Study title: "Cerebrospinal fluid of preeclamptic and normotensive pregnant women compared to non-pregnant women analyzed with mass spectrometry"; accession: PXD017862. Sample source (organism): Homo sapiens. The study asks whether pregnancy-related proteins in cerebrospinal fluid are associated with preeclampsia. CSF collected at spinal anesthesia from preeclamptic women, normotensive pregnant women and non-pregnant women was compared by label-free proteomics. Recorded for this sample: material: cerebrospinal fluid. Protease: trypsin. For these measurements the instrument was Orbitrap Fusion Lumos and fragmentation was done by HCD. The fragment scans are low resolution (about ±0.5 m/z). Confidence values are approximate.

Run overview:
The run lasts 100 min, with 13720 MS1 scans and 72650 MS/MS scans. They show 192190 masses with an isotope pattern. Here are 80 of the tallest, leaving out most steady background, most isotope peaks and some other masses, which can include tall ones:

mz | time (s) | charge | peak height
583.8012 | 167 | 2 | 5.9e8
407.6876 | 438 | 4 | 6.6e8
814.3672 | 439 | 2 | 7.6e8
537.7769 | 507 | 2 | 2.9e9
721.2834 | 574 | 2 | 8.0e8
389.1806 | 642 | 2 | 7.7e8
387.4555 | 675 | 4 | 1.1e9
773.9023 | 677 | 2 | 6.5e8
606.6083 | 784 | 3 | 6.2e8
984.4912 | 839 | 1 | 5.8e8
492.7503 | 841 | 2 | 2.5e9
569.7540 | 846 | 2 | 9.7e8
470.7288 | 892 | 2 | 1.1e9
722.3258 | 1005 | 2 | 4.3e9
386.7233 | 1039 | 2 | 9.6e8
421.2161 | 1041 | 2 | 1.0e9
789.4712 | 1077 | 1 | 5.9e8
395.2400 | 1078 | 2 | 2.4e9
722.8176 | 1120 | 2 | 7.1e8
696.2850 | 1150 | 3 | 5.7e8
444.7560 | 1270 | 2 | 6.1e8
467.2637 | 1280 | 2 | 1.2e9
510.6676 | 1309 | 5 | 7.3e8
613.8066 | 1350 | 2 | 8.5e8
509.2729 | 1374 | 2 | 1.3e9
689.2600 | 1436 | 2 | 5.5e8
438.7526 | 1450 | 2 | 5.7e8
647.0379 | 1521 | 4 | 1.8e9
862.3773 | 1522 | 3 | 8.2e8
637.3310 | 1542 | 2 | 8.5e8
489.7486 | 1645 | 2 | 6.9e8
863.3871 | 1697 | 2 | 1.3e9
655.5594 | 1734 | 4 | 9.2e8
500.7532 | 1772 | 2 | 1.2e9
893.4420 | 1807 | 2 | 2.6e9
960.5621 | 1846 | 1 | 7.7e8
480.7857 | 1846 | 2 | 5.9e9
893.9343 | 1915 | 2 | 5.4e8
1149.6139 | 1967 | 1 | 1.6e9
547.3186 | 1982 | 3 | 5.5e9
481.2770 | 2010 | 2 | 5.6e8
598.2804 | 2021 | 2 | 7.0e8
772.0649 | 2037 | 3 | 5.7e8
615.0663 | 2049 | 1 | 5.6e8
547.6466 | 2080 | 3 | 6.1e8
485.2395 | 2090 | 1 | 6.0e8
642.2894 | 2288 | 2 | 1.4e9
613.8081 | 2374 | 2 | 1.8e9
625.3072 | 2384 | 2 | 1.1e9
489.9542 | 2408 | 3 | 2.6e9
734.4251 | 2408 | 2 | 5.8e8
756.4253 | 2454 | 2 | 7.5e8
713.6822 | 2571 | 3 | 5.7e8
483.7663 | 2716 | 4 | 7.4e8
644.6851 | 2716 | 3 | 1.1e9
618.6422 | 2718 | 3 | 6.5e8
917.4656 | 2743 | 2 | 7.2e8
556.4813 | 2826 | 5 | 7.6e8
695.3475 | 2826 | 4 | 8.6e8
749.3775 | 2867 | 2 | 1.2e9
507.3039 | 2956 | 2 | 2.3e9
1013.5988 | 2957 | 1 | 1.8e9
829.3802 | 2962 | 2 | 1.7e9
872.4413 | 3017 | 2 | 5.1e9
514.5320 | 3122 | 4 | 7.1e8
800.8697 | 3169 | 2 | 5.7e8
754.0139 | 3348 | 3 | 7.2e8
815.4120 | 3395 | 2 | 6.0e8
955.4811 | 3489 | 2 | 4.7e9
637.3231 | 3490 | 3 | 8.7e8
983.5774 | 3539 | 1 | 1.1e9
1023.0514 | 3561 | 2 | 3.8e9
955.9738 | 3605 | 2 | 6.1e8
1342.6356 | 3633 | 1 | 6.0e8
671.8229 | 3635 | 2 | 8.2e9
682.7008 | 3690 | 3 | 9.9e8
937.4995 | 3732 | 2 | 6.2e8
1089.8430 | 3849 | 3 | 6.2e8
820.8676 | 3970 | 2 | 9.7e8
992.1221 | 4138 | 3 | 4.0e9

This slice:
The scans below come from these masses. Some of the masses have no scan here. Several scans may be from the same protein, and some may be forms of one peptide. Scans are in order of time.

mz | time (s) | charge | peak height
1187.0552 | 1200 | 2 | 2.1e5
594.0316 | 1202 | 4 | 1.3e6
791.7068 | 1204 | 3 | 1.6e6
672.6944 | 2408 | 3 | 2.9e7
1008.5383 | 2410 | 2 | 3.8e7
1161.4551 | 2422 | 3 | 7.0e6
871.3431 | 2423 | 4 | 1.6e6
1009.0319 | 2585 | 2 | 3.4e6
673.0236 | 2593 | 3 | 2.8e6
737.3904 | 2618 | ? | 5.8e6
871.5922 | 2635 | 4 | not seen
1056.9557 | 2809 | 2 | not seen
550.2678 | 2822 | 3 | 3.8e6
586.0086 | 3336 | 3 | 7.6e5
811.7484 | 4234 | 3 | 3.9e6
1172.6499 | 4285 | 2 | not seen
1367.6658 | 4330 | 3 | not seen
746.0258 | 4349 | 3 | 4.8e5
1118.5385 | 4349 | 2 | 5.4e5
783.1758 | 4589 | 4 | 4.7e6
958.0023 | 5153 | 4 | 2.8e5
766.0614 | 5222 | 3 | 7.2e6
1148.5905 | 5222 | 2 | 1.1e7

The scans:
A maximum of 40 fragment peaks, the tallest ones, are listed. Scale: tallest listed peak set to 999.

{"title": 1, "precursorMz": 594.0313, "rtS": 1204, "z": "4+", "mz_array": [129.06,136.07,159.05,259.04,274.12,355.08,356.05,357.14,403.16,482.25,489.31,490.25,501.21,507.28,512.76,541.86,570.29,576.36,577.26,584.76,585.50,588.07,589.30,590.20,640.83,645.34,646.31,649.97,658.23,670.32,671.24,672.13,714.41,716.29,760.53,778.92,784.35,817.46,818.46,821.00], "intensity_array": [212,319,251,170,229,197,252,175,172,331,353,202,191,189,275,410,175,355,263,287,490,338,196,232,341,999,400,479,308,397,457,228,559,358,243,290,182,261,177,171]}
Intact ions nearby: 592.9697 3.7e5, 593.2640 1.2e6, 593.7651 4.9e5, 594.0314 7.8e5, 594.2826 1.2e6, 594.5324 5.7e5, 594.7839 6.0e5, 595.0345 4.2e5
Fragment annotation: y4 = 489.31, y6 = 645.34, y7 = 716.29, y8 = 817.46, b4 = 482.25, b10++ = 541.86, b11++ = 585.50, b12++ = 649.97, b13++ = 714.41, b14++ = 778.92, y1-H2O = 129.06, y5-H2O = 570.29, b12-H2O++ = 640.83, y8 13C = 818.46
What it could be: {"KSEHPESSLSSEEETAGVENVK": "99%"}

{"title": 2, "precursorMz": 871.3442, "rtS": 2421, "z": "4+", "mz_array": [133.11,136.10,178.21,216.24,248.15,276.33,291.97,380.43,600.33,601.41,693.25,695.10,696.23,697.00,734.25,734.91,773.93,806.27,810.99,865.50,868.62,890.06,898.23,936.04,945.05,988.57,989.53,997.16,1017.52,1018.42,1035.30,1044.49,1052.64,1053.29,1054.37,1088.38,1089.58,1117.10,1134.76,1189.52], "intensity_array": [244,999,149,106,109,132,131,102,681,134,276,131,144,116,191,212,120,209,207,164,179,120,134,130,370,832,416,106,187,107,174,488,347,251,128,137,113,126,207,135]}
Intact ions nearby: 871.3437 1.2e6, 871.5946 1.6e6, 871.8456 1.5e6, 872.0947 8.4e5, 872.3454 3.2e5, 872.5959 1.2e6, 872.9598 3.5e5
Fragment annotation: y5 = 600.33, y8 = 1017.52, y9 = 1088.38, y10 = 1189.52, y12++ = 734.25, y15++ = 945.05, y16++ = 988.57, y17++ = 1052.64, y19+++ = 810.99, b5 = 693.25, b6 = 806.27, b8 = 1053.29, y15-H2O++ = 936.04, b8-H2O = 1035.30, a1 = 133.11, imm Y = 136.10, y5 13C = 601.41, y8 13C = 1018.42, b8 13C = 1054.37, y9 13C = 1089.58
What it could be: {"C[Carbamidomethyl]QC[Carbamidomethyl]DELC[Carbamidomethyl]SYYQSC[Carbamidomethyl]C[Carbamidomethyl]TDYTAEC[Carbamidomethyl]KPQVTR": "90%"}

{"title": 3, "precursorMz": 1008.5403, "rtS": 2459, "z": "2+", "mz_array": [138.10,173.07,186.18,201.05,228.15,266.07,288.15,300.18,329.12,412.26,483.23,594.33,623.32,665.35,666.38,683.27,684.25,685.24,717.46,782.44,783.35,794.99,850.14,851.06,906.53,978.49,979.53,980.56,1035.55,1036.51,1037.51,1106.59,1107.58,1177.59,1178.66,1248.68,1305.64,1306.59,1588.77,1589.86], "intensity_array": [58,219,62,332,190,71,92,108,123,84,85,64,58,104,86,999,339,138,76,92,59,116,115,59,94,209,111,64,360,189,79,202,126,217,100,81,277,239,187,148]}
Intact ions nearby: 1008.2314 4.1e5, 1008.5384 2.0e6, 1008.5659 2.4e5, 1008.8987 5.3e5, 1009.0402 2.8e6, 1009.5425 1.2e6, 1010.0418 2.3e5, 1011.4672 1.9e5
Fragment annotation: y3 = 329.12, y6 = 683.27, y7 = 782.44, y9 = 978.49, y10 = 1035.55, y11 = 1106.59, y12 = 1177.59, y13 = 1248.68, y14 = 1305.64, y17 = 1588.77, y17++ = 794.99, b2 = 201.05, b3 = 300.18, y6-H2O = 665.35, y18-H2O++ = 850.14, b6-H2O = 594.33, a2 = 173.07, y6 13C = 684.25, y7 13C = 783.35, y9 13C = 979.53, y10 13C = 1036.51, y11 13C = 1107.58, y12 13C = 1178.66, y14 13C = 1306.59, y17 13C = 1589.86
What it could be: {"TVVQPSVGAAAGPVVPPC[Carbamidomethyl]PGR": "99%"}

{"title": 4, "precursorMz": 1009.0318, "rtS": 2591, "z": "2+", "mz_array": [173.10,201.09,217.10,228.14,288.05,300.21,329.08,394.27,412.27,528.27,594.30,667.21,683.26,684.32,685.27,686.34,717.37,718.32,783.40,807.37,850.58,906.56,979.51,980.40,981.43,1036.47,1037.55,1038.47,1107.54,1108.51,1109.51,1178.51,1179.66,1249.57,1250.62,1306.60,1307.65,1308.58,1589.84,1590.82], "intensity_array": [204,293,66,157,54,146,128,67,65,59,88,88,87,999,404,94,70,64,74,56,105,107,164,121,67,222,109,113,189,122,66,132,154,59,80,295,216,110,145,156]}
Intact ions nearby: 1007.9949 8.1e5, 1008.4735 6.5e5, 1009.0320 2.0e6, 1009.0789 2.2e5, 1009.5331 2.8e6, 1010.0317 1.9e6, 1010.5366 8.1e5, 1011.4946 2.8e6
Fragment annotation: nothing assigned
What it could be: no reliable match

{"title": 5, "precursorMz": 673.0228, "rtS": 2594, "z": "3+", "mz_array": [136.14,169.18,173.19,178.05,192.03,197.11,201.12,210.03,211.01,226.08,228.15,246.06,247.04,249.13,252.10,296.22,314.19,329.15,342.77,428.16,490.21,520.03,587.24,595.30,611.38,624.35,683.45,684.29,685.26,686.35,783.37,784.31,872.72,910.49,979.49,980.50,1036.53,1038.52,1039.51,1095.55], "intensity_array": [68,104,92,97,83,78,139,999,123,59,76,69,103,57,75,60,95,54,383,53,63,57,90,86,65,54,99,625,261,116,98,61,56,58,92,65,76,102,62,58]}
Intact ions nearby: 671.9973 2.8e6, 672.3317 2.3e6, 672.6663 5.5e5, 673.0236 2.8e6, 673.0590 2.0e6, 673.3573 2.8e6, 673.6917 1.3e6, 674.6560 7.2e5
Fragment annotation: nothing assigned
What it could be: unassigned

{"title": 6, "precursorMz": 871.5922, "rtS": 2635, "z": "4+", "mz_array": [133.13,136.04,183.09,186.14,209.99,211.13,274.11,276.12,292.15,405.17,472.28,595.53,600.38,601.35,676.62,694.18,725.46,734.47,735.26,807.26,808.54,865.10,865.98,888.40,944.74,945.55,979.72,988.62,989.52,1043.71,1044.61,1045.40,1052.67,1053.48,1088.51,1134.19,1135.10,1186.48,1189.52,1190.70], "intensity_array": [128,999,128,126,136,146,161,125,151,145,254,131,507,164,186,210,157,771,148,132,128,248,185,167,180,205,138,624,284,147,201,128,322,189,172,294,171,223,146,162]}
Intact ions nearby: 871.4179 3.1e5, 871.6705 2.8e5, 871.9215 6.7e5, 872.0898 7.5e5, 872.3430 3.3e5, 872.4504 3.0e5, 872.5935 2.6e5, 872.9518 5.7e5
Against scan 2, this peptide measures about 0.99 Da heavier. Recurring here: scan 2's y5, y9, y10, y12++, y15++, y16++ and y17++.
Fragment annotation: y2 = 276.12, y5 = 600.38, y7 = 888.40, y9 = 1088.51, y10 = 1189.52, y10++ = 595.53, y12++ = 734.47, y14++ = 865.10, y15++ = 944.74, y16++ = 988.62, y17++ = 1052.67, y18++ = 1134.19, b5 = 694.18, b6 = 807.26, a1 = 133.13, imm Y = 136.04, y5 13C = 601.35
What it could be: {"C[Carbamidomethyl]Q[Deamidated]C[Carbamidomethyl]DELC[Carbamidomethyl]SYYQSC[Carbamidomethyl]C[Carbamidomethyl]TDYTAEC[Carbamidomethyl]KPQVTR": "70%", "C[Carbamidomethyl]QC[Carbamidomethyl]DELC[Carbamidomethyl]SYYQSC[Carbamidomethyl]C[Carbamidomethyl]TDYTAEC[Carbamidomethyl]KPQVTR with an M+1 precursor": "25%"}

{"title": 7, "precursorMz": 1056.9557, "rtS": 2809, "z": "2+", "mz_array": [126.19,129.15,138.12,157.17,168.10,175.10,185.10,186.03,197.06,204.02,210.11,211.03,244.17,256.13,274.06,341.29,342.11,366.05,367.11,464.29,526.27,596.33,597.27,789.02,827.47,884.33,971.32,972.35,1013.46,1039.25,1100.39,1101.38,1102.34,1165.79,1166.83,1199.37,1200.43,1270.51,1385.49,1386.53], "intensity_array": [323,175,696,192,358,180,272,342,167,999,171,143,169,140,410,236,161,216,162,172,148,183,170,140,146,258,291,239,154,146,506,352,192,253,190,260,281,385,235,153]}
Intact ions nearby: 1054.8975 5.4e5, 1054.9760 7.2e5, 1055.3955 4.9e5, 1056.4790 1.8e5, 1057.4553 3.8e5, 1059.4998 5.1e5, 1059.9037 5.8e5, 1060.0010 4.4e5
Fragment annotation: nothing assigned
What it could be: none found

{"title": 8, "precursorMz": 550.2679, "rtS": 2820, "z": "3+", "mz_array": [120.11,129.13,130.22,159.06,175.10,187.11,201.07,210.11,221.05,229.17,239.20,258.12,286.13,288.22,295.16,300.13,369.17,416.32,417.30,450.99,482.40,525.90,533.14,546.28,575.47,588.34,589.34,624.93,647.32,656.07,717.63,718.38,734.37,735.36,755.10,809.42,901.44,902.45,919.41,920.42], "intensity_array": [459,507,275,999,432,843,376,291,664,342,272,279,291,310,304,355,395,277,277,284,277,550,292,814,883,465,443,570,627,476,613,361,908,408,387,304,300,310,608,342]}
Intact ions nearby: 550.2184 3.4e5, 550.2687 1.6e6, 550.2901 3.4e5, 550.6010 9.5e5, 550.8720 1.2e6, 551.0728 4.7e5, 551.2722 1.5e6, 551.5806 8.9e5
Fragment annotation: nothing assigned
What it could be: no reliable match

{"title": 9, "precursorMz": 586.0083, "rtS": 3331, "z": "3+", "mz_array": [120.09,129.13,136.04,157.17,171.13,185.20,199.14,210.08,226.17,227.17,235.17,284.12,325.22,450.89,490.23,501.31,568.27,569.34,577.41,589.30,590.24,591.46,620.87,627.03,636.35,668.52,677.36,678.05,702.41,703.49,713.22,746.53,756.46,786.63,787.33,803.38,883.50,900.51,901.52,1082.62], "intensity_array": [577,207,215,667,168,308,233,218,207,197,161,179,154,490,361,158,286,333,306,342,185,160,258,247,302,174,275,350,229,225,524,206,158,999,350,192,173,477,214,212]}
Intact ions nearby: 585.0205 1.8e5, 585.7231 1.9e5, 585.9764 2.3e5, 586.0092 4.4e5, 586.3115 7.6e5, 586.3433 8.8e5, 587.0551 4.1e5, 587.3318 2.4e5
Fragment annotation: y7 = 883.50, y9 = 1082.62, y11++ = 627.03, y12++ = 677.36, y13++ = 713.22, y14++ = 786.63, b2 = 185.20, y1-H2O = 129.13, y2-H2O = 226.17, y12-H2O++ = 668.52, a2 = 157.17, imm F = 120.09
What it could be: {"AIFATAVAQELLQRPK": "99%"}

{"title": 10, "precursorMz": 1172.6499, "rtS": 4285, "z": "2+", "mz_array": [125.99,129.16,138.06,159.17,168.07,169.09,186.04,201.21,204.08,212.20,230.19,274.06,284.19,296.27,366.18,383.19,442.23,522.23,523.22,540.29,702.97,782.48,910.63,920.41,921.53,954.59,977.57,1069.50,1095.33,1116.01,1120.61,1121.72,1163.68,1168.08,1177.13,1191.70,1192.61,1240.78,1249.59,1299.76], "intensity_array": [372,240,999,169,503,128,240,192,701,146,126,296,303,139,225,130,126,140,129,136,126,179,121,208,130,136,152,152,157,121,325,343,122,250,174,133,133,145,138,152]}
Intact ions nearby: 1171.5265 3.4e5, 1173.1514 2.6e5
Fragment annotation: y12 = 1120.61, y13 = 1191.70, b2 = 230.19, b8 = 910.63, b2-H2O = 212.20, p-H2O++ = 1163.68
What it could be: {"KTRTVVQPSVGAAAGPVVPPCPGR": "60%", "anything else": "40%"}

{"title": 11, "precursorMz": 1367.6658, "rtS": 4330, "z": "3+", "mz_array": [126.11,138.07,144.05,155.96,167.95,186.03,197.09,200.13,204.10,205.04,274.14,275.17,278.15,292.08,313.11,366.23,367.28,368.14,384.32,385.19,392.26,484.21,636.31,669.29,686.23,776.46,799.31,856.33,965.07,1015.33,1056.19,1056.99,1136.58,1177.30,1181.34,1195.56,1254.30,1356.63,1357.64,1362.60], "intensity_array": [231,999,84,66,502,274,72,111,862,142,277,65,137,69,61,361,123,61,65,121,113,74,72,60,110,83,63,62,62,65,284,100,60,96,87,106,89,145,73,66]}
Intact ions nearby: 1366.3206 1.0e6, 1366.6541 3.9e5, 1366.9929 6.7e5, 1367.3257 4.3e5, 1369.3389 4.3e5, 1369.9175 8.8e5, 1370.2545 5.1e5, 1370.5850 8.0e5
Fragment annotation: y3 = 385.19, y10 = 1136.58, y12 = 1356.63, y22++ = 1254.30, b2 = 278.15, b3 = 392.26, b5 = 686.23, y17-H2O++ = 965.07, b5-NH3 = 669.29, y12 13C = 1357.64
What it could be: {"NYNMYIFPVHWQFGQLDQHPIDGYLSHTELAPLR with an M+1 precursor": "30%", "NYNMYIFPVHWQ[Deamidated]FGQLDQHPIDGYLSHTELAPLR": "10%", "NYNMYIFPVHWQFGQLDQ[Deamidated]HPIDGYLSHTELAPLR": "10%", "NYNMYIFPVHWQFGQ[Deamidated]LDQHPIDGYLSHTELAPLR": "10%", "anything else": "40%"}

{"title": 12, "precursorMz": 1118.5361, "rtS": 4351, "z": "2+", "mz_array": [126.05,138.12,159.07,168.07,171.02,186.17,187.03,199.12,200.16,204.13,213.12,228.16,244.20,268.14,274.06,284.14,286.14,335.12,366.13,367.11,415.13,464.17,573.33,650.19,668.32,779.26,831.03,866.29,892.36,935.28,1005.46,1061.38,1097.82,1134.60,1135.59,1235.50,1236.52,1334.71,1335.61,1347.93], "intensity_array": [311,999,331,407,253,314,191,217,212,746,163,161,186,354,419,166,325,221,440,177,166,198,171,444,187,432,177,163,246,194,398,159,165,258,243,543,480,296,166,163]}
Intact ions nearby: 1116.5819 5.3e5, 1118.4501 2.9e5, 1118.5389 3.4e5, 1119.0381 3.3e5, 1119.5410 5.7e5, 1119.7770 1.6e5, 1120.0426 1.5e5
Fragment annotation: y2 = 335.12, y3 = 464.17, y5 = 650.19, y6 = 779.26, y7 = 892.36, y8 = 1005.46, y9 = 1134.60, y10 = 1235.50, y11 = 1334.71, y11++ = 668.32, b2 = 199.12, b3 = 286.14, b3-H2O = 268.14, a2 = 171.02, y10 13C = 1236.52, y11 13C = 1335.61
What it could be: {"VVSVEDDGTVTELLESVEC[Carbamidomethyl]R": "99%"}

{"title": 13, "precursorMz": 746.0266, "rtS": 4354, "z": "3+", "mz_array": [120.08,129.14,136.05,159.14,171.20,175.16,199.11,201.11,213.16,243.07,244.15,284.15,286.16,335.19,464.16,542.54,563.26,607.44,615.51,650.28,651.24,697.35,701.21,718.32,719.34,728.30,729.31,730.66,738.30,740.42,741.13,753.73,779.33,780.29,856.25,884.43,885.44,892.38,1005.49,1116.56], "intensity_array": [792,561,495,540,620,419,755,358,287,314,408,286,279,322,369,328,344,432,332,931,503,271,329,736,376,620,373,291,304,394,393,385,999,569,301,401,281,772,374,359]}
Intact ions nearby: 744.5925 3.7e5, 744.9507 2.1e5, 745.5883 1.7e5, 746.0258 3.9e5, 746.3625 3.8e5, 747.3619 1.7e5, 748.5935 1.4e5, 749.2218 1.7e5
The same neutral mass as scan 12, in a different charge state and at about the same time. Shared peaks include scan 12's b2, b3, y2, y3, y5, y6, y7 and y8.
Fragment annotation: y1 = 175.16, y2 = 335.19, y3 = 464.16, y4 = 563.26, y5 = 650.28, y6 = 779.33, y7 = 892.38, y8 = 1005.49, y12++ = 718.32, b2 = 199.11, b3 = 286.16, b9-H2O = 884.43, b12-H2O++ = 607.44, a2 = 171.20, y5 13C = 651.24, y6 13C = 780.29, b9-H2O 13C = 885.44
What it could be: {"VVSVEDDGTVTELLESVEC[Carbamidomethyl]R": "99%"}

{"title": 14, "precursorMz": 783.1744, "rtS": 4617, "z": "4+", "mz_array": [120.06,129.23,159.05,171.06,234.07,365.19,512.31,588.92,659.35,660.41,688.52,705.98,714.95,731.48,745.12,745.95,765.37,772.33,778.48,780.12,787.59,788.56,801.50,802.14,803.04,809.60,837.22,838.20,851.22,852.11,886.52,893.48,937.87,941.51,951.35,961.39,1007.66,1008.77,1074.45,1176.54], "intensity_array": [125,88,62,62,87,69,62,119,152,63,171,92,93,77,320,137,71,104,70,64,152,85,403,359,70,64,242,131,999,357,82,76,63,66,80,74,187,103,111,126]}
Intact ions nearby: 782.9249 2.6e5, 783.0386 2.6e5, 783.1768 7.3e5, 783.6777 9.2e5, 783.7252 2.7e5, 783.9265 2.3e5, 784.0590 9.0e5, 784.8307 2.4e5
Fragment annotation: y2 = 234.07, y3 = 365.19, y4 = 512.31, y5 = 659.35, y6 = 772.33, y7 = 886.52, y12++ = 714.95, b6 = 731.48, b11++ = 688.52, b12++ = 745.12, b13++ = 801.50, b14++ = 851.22, b17++ = 1007.66, y1-H2O = 129.23, b18+++ or y12-H2O++ = 705.98, p-H2O++++ = 778.48, imm F = 120.06, y5 13C = 660.41
What it could be: {"TIVRFNRPFLMIIVPTDTQNIFFMSK with an M+1 precursor": "90%"}

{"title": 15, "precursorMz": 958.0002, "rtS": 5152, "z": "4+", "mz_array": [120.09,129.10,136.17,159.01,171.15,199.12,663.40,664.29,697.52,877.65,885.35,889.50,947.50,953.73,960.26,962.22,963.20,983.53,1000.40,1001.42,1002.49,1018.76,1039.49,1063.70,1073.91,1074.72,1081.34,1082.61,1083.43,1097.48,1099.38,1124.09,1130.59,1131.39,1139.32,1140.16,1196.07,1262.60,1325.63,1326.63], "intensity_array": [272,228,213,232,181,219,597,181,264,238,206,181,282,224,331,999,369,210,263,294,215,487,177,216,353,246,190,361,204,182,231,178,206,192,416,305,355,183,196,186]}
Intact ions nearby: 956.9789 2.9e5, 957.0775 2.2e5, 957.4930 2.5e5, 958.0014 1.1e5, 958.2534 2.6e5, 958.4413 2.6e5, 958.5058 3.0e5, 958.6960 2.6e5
Fragment annotation: y9 = 889.50, y10 = 960.26, y19++ = 962.22, y20++ = 1018.76, y21++ = 1082.61, y22++ = 1139.32, y23++ = 1196.07, b8 = 983.53, b11 = 1325.63, b11++ = 663.40, y22-NH3++ or y22-H2O++ = 1130.59, imm F = 120.09, imm Y = 136.17, b11 13C = 1326.63
What it could be: {"FSISRDYNLNDILLQLGIEEAFTSKADLSGITGAR with an M+1 precursor": "80%", "anything else": "20%"}

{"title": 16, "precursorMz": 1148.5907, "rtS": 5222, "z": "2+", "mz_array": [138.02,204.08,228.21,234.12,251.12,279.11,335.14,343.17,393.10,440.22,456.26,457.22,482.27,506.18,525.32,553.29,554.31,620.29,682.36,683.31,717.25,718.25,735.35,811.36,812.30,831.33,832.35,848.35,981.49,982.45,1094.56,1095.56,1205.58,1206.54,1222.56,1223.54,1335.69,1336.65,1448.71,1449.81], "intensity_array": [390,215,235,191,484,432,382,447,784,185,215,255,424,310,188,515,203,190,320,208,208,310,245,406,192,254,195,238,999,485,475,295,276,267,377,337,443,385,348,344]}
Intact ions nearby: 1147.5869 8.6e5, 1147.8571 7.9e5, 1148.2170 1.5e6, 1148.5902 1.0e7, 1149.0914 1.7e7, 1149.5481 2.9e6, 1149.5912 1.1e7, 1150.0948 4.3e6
Fragment annotation: y2 = 234.12, y3 = 335.14, y4 = 482.27, y5 = 553.29, y6 = 682.36, y7 = 811.36, y9 = 981.49, y10 = 1094.56, y11 = 1222.56, y12 = 1335.69, y13 = 1448.71, b2 = 279.11, b3 = 393.10, b4 = 506.18, b5 = 620.29, b6 = 735.35, b7 = 848.35, y11-NH3 = 1205.58, b6-H2O = 717.25, b6-NH3 = 718.25, b7-NH3 = 831.33, a2 = 251.12, y5 13C = 554.31, y7 13C = 812.30, y9 13C = 982.45, y10 13C = 1095.56, y11 13C = 1223.54, y12 13C = 1336.65, y13 13C = 1449.81
What it could be: {"DYNLNDILLQLGIEEAFTSK": "99%"}

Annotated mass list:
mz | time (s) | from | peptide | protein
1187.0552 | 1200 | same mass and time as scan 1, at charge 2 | KSEHPESSLSSEEETAGVENVK | PTPRN2
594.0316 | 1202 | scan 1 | KSEHPESSLSSEEETAGVENVK | PTPRN2
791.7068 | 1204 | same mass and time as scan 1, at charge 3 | KSEHPESSLSSEEETAGVENVK | PTPRN2
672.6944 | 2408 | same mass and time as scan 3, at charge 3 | TVVQPSVGAAAGPVVPPC[Carbamidomethyl]PGR | AHSG
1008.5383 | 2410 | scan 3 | TVVQPSVGAAAGPVVPPC[Carbamidomethyl]PGR | AHSG
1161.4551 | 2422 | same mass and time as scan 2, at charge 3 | C[Carbamidomethyl]QC[Carbamidomethyl]DELC[Carbamidomethyl]SYYQSC[Carbamidomethyl]C[Carbamidomethyl]TDYTAEC[Carbamidomethyl]KPQVTR | VTN
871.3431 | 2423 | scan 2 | C[Carbamidomethyl]QC[Carbamidomethyl]DELC[Carbamidomethyl]SYYQSC[Carbamidomethyl]C[Carbamidomethyl]TDYTAEC[Carbamidomethyl]KPQVTR | VTN
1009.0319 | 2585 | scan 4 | unassigned | -
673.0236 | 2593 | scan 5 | unassigned | -
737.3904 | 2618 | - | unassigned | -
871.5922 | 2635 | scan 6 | C[Carbamidomethyl]Q[Deamidated]C[Carbamidomethyl]DELC[Carbamidomethyl]SYYQSC[Carbamidomethyl]C[Carbamidomethyl]TDYTAEC[Carbamidomethyl]KPQVTR (uncertain) | VTN
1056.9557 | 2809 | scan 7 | unassigned | -
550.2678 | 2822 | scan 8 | unassigned | -
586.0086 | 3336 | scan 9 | AIFATAVAQELLQRPK | TMEM132D
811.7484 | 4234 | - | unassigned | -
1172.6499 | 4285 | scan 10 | KTRTVVQPSVGAAAGPVVPPCPGR (uncertain) | AHSG, if the peptide is right
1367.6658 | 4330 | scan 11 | NYNMYIFPVHWQFGQLDQHPIDGYLSHTELAPLR with an M+1 precursor (only a guess) | SPARC, if the peptide is right
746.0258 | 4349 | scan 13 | VVSVEDDGTVTELLESVEC[Carbamidomethyl]R | TMEM132D
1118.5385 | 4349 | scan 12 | VVSVEDDGTVTELLESVEC[Carbamidomethyl]R | TMEM132D
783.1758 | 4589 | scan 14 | TIVRFNRPFLMIIVPTDTQNIFFMSK with an M+1 precursor | SERPINA3
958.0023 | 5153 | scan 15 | FSISRDYNLNDILLQLGIEEAFTSKADLSGITGAR with an M+1 precursor (uncertain) | SERPINA3, if the peptide is right
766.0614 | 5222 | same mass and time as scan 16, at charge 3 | DYNLNDILLQLGIEEAFTSK | SERPINA3
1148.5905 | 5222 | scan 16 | DYNLNDILLQLGIEEAFTSK | SERPINA3

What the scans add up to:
- Scans 9, 12 and 13: 2 peptides of Transmembrane protein 132D (TMEM132D, Q14C87). These scans cover residues 454-473 and 689-704 of its 1099 residues.
- Scans 14 and 16: 2 peptides of Alpha-1-antichymotrypsin (SERPINA3, P01011). These scans cover residues 321-340 and 391-416 of its 423 residues. Scan 15 may belong here too.